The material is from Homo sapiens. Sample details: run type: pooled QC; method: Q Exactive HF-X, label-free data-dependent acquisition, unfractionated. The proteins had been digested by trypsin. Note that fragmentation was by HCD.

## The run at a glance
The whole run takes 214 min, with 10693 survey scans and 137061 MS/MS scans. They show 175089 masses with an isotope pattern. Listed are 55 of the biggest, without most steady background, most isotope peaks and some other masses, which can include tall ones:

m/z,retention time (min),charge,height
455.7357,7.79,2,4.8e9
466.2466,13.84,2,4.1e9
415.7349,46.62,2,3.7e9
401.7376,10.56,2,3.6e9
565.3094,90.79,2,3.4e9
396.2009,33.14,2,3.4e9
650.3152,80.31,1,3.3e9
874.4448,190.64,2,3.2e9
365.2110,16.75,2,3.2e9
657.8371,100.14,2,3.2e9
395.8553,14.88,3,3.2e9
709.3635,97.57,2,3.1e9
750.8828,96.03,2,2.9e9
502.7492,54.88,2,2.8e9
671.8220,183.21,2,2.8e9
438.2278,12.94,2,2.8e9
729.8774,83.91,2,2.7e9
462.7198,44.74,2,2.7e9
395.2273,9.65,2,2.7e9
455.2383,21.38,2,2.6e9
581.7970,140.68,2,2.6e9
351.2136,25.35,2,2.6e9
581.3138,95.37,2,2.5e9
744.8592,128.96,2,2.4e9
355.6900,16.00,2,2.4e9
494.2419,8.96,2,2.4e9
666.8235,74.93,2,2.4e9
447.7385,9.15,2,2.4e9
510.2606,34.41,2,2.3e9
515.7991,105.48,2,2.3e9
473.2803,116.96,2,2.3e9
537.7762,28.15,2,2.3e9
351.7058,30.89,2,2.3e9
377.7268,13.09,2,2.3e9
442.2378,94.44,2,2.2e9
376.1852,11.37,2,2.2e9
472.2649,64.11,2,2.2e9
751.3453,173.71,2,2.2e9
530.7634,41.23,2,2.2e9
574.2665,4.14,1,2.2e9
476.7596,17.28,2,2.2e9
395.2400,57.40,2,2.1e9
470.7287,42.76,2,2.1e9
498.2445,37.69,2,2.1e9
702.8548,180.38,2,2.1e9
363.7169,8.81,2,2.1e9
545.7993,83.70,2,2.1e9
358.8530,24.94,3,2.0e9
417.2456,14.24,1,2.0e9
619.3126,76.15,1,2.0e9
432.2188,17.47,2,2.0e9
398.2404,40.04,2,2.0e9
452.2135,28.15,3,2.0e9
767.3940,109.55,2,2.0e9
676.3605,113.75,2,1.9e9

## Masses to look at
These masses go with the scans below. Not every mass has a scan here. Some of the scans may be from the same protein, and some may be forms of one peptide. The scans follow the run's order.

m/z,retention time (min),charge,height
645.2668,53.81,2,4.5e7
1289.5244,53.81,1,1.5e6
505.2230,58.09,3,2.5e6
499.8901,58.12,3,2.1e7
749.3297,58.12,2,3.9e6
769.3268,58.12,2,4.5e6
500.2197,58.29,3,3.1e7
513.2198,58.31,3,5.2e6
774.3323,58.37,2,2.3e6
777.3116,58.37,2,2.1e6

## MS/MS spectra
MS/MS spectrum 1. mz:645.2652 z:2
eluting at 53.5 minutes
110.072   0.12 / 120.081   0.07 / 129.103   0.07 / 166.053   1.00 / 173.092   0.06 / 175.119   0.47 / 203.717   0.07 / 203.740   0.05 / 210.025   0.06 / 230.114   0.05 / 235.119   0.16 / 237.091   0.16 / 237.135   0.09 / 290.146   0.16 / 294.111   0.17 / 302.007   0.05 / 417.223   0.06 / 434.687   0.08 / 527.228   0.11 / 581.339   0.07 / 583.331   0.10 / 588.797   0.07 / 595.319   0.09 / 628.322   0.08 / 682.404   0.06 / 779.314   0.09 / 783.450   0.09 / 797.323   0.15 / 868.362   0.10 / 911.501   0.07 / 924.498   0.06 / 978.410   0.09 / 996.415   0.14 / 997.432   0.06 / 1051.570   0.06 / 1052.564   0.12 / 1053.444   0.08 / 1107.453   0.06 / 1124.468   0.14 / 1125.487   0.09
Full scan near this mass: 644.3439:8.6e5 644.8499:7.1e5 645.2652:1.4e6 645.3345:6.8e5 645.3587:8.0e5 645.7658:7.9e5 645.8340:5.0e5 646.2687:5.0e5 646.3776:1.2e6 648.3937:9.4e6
Likeliest peptide: HPGDFGADAQGAM[+15.9949] (prob. 99%)
Source protein: Myoglobin (MB, P02144)
Fragment annotation: [(110.072, "imm(H)"), (120.081, "imm(F)"), (166.053, "y1"), (173.092, "y2-CH4SO"), (230.114, "y3-CH4SO"), (235.119, "b2"), (237.091, "y2"), (294.111, "y3"), (434.687, "b9²⁺"), (527.228, "b11²⁺"), (779.314, "b8-H2O"), (797.323, "b8"), (868.362, "b9"), (978.410, "b10-H2O"), (996.415, "b10"), (1053.444, "b11"), (1107.453, "b12-NH3"), (1124.468, "b12")]

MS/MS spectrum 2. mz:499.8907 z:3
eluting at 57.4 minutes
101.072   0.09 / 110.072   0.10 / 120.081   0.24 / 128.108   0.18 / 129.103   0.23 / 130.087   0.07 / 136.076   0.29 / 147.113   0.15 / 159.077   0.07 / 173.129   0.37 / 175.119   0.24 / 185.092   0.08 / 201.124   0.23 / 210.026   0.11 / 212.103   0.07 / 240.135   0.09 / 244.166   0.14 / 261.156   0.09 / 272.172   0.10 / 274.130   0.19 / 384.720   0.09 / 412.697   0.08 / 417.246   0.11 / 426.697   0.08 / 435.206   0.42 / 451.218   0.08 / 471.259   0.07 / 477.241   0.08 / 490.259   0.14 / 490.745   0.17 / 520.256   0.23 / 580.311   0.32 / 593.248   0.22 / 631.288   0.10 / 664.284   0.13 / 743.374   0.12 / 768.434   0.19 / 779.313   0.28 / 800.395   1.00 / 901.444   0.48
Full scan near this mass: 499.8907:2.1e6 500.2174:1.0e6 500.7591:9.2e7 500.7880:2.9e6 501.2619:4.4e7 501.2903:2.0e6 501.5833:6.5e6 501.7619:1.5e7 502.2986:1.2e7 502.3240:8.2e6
Likeliest peptide: HPGD[-18.0106]FGADAQGAMNK (prob. 30%)
Source protein: Myoglobin (MB, P02144), if the peptide is right
Fragment annotation: [(101.072, "imm(Q)"), (110.072, "imm(H)"), (120.081, "imm(F)"), (129.103, "y1-H2O"), (130.087, "y1-NH3"), (147.113, "y1"), (261.156, "y2"), (274.130, "b3-H2O"), (520.256, "y5"), (593.248, "b6"), (631.288, "y6-NH3"), (664.284, "b7"), (779.313, "b8")]

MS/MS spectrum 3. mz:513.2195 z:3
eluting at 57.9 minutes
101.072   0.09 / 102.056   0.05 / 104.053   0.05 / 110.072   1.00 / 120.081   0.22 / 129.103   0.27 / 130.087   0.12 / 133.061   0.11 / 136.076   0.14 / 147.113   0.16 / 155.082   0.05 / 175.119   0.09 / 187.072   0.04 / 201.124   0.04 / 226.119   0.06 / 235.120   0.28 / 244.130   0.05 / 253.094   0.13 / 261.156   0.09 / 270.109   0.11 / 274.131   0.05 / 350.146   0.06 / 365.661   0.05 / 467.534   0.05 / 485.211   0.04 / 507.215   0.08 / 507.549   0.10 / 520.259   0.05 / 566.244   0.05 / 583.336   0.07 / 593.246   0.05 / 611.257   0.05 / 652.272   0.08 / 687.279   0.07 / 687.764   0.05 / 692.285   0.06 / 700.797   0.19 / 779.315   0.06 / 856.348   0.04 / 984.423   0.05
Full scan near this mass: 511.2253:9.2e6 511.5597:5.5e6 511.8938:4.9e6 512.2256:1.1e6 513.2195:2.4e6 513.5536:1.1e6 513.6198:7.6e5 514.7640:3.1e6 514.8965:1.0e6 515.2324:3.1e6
Likeliest peptide: HPGDFGADAQGAMNK + a sodium ion in place of a proton (+21.982 Da) (site open) (prob. 90%)
Source protein: Myoglobin (MB, P02144)
Fragment annotation: [(101.072, "imm(Q)"), (104.053, "imm(M)"), (110.072, "imm(H)"), (120.081, "imm(F)"), (129.103, "y1-H2O"), (130.087, "y1-NH3"), (147.113, "y1"), (155.082, "int. PG"), (235.120, "b2"), (244.130, "y2-NH3"), (261.156, "y2"), (270.109, "int. PGD"), (274.131, "b3-H2O"), (467.534, "y14³⁺"), (507.215, "precursor-H2O³⁺"), (507.549, "precursor-NH3³⁺"), (520.259, "y5"), (566.244, "y11²⁺"), (593.246, "b6-H2O"), (611.257, "b6"), (652.272, "y13²⁺"), (687.764, "b14-NH3²⁺"), (692.285, "y14-NH3²⁺"), (700.797, "y14²⁺"), (984.423, "y10")]

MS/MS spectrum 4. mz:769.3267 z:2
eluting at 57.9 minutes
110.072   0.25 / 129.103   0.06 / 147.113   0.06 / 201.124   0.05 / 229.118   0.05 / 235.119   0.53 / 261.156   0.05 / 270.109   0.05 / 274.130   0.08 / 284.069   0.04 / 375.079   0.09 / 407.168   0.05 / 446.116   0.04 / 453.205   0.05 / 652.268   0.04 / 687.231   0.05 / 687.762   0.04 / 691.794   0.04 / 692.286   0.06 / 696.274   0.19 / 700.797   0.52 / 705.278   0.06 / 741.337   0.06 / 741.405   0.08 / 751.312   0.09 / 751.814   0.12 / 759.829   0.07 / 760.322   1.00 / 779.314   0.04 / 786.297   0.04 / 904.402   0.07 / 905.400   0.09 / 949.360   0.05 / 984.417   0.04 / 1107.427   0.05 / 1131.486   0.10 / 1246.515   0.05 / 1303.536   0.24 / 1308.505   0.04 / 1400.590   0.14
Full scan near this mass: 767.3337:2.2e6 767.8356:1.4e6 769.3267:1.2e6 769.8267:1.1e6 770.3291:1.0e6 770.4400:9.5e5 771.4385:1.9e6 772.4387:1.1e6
Same neutral mass and time as scan 3, whose b2, y2, y10, y13²⁺ and y14²⁺ recur. So this is probably the same peptide, although on its own this scan gives no match.
Likeliest peptide: unassigned

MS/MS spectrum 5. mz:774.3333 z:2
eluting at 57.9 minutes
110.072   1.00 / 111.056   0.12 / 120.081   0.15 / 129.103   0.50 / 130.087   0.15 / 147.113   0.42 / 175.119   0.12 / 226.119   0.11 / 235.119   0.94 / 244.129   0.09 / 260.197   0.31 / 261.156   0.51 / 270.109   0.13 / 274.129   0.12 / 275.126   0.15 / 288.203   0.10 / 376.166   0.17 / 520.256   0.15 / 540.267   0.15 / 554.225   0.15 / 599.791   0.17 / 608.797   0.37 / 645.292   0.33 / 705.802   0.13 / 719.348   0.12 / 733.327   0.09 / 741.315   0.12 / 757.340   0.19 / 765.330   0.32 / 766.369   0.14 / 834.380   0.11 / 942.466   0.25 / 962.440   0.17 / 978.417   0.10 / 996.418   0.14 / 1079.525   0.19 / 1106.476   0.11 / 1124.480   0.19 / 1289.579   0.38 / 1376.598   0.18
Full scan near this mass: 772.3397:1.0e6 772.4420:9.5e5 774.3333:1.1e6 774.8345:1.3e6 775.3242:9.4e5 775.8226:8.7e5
Likeliest peptide: none found

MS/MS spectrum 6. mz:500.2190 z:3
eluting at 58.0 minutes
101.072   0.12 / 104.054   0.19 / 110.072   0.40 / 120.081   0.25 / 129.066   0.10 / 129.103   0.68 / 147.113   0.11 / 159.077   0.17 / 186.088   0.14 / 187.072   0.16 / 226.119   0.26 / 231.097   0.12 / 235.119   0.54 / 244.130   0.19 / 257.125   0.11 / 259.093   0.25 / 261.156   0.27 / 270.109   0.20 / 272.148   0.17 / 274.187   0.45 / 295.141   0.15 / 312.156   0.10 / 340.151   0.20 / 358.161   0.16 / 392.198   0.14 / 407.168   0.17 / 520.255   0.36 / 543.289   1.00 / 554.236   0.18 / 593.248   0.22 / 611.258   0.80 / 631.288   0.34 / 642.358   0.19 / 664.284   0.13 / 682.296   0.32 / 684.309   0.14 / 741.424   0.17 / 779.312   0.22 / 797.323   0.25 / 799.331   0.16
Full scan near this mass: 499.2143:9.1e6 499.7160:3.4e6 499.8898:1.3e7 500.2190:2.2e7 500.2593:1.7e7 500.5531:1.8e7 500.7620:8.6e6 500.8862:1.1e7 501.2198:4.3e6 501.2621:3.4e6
Relative to scan 3, this peptide measures about 39.00 Da lighter. The peaks in common include that scan's b2, b6, y1, y2 and y5.
Likeliest peptide: HPGDFGADAQ[-17.0265]GAMNK (prob. 75%)
Source protein: Myoglobin (MB, P02144), if the peptide is right
Fragment annotation: [(101.072, "int. GA-CO"), (104.054, "imm(M)"), (110.072, "imm(H)"), (120.081, "imm(F)"), (129.066, "int. GA"), (129.103, "y1-H2O"), (147.113, "y1"), (159.077, "int. AD-CO"), (187.072, "int. AD"), (235.119, "b2"), (244.130, "y2-NH3"), (261.156, "y2"), (270.109, "int. PGD"), (392.198, "y3"), (407.168, "b4"), (520.255, "y5"), (554.236, "b5"), (593.248, "b6-H2O"), (611.258, "b6"), (631.288, "y6"), (664.284, "b7-H2O"), (682.296, "b7"), (779.312, "b8-H2O"), (797.323, "b8")]

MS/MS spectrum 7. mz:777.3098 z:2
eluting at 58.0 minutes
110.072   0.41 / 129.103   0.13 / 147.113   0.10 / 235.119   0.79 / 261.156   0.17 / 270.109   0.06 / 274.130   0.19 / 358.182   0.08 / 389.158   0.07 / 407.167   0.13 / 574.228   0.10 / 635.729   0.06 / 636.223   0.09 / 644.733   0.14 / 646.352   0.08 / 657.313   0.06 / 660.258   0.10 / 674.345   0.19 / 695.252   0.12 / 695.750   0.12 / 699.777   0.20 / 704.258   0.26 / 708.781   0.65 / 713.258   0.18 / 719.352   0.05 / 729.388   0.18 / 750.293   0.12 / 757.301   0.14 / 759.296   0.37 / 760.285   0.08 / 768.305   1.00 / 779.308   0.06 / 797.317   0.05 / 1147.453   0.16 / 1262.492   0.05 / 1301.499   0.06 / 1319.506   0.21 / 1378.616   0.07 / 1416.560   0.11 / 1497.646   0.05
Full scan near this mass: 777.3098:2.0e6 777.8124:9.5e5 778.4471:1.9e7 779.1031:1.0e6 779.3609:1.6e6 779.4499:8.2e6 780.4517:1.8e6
Compared with scan 3, this peptide measures about 15.97 Da heavier. The peaks in common include scan 3's b2, y1 and y2. Shifted by that mass, divided by the ion's charge: that scan's y11²⁺ to 574.228, y13²⁺ to 660.258, y14²⁺ to 708.781.
Likeliest peptide: HPGDFGADAQGAMNK with a calcium ion in place of two protons (+37.947 Da) (unlocalised) (prob. 90%)
Source protein: Myoglobin (MB, P02144)
Fragment annotation: [(110.072, "imm(H)"), (129.103, "y1-H2O"), (147.113, "y1"), (235.119, "b2"), (261.156, "y2"), (270.109, "int. PGD"), (274.130, "b3-H2O"), (389.158, "b4-H2O"), (407.167, "b4"), (574.228, "y11²⁺"), (660.258, "y13²⁺"), (695.252, "b14-H2O²⁺"), (695.750, "b14-NH3²⁺"), (699.777, "y14-H2O²⁺"), (704.258, "b14²⁺"), (708.781, "y14²⁺"), (719.352, "y7"), (768.305, "precursor-H2O²⁺"), (1147.453, "y11"), (1262.492, "y12"), (1301.499, "y13-H2O"), (1319.506, "y13"), (1416.560, "y14")]

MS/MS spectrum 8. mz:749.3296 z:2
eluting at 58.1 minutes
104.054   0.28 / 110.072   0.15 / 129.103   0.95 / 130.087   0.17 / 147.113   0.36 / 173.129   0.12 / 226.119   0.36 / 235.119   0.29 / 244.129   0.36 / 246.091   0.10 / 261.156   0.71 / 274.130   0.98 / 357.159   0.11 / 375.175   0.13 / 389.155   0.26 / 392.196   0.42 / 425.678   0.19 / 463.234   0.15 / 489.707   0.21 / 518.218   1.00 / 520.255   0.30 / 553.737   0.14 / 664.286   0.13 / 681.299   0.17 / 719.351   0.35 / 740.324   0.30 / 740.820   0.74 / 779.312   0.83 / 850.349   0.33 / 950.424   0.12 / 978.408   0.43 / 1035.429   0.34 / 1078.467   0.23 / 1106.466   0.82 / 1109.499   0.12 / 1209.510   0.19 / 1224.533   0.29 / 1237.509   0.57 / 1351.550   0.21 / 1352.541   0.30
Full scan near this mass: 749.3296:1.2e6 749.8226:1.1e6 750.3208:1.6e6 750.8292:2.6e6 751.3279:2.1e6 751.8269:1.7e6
Relative to scan 3, this peptide measures about 39.99 Da lighter. Shared peaks include scan 3's b2, y1, y2 and y5.
Likeliest peptide: HPGD[-18.0106]FGADAQGAMNK (prob. 85%)
Source protein: Myoglobin (MB, P02144)
Fragment annotation: [(104.054, "imm(M)"), (110.072, "imm(H)"), (129.103, "y1-H2O"), (130.087, "y1-NH3"), (147.113, "y1"), (235.119, "b2"), (244.129, "y2-NH3"), (246.091, "int. MN"), (261.156, "y2"), (274.130, "b3-H2O"), (375.175, "y3-NH3"), (389.155, "b4"), (392.196, "y3"), (425.678, "b9²⁺"), (463.234, "y4"), (489.707, "b10²⁺"), (518.218, "b11²⁺"), (520.255, "y5"), (553.737, "b12²⁺"), (664.286, "b7"), (719.351, "y7"), (740.324, "precursor-H2O²⁺"), (740.820, "precursor-NH3²⁺"), (779.312, "b8"), (850.349, "b9"), (978.408, "b10"), (1035.429, "b11"), (1078.467, "a12"), (1106.466, "b12"), (1109.499, "y11"), (1209.510, "a13"), (1237.509, "b13"), (1351.550, "b14")]

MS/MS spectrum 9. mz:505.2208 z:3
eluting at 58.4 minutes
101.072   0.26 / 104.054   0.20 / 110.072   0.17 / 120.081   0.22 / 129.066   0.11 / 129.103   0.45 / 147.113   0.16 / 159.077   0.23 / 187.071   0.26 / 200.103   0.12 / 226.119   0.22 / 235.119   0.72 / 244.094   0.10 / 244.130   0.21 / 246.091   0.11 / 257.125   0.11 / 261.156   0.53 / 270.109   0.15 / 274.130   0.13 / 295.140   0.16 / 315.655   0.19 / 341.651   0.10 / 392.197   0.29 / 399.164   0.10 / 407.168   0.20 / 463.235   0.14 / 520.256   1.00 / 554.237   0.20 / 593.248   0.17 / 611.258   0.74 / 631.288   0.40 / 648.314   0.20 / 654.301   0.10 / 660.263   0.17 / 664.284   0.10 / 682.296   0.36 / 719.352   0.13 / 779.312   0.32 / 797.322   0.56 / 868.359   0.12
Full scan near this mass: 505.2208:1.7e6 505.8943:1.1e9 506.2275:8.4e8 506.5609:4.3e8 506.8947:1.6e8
Likeliest peptide: unknown

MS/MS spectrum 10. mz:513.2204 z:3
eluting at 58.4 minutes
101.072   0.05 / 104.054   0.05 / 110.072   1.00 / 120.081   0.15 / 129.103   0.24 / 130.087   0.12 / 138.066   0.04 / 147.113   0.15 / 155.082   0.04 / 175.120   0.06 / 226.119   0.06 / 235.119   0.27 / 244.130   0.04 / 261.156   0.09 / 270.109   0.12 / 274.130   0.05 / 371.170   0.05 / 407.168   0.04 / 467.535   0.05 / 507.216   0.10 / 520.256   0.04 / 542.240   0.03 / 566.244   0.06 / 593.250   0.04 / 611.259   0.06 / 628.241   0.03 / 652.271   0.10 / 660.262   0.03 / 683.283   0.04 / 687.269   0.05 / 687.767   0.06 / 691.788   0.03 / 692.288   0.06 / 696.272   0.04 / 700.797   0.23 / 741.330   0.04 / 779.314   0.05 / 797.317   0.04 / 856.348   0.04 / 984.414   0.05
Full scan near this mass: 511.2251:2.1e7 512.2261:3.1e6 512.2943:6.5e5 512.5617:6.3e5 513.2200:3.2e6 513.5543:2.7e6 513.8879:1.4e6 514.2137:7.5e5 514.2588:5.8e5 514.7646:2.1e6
Same neutral mass and time as scan 3, whose b6, y2, y5, y10, y11²⁺, y13²⁺, y14²⁺ and y14³⁺ recur. So it is probably the same peptide, though this scan can't settle it alone.
Likeliest peptide: none found

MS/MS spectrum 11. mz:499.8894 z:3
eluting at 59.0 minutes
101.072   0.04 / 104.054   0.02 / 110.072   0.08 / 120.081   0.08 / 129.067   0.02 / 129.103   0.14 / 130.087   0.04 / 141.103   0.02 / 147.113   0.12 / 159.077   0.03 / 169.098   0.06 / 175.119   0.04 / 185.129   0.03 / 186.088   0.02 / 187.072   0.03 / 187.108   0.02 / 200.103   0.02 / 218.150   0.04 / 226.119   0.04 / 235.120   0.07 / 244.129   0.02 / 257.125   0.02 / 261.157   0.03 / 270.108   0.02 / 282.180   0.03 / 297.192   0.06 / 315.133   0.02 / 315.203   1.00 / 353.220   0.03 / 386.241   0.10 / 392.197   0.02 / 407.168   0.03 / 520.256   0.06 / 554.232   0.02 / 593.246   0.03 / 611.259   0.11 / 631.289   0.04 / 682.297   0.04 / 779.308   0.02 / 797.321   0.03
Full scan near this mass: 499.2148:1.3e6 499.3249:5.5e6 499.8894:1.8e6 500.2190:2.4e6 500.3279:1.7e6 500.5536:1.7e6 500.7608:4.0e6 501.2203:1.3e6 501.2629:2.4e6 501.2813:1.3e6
The same neutral mass as scan 8, in a different charge state. A modification may sit on another residue here, which would move the fragments between the two sites. Recurring here: that scan's b2, b8, y1, y2, y3 and y5.
Likeliest peptide: HPGDFGAD[-18.0106]AQGAMNK (prob. 80%)
Source protein: Myoglobin (MB, P02144), if the peptide is right
Fragment annotation: [(101.072, "imm(Q)"), (104.054, "imm(M)"), (110.072, "imm(H)"), (120.081, "imm(F)"), (129.103, "y1-H2O"), (130.087, "y1-NH3"), (147.113, "y1"), (235.120, "b2"), (244.129, "y2-NH3"), (257.125, "int. AQG"), (261.157, "y2"), (270.108, "int. PGD"), (392.197, "y3"), (407.168, "b4"), (520.256, "y5"), (554.232, "b5"), (593.246, "b6-H2O"), (611.259, "b6"), (631.289, "y6-NH3"), (682.297, "b7"), (779.308, "b8")]

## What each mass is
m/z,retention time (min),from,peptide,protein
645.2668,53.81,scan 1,HPGDFGADAQGAM[+15.9949],MB
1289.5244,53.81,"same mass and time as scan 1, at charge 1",HPGDFGADAQGAM[+15.9949],MB
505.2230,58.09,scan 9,no label,-
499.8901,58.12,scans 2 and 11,HPGDFGAD[-18.0106]AQGAMNK (uncertain),"MB, if the peptide is right"
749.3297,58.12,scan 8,HPGD[-18.0106]FGADAQGAMNK,MB
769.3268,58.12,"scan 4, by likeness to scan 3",HPGDFGADAQGAMNK with a sodium ion in place of a proton (+21.982 Da) (unlocalised),MB
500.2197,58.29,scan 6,HPGDFGADAQ[-17.0265]GAMNK (uncertain),"MB, if the peptide is right"
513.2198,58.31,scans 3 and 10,HPGDFGADAQGAMNK + a sodium ion in place of a proton (+21.982 Da) (site open),MB
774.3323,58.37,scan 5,no label,-
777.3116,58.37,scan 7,"HPGDFGADAQGAMNK, carrying a calcium ion in place of two protons (+37.947 Da) at an undetermined site",MB

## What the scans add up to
- Scans 1, 3, 7 and 8: 2 peptides of Myoglobin (MB, P02144). These scans cover residues 120-134 of its 154 residues. Scans 2, 6 and 11 may belong here too.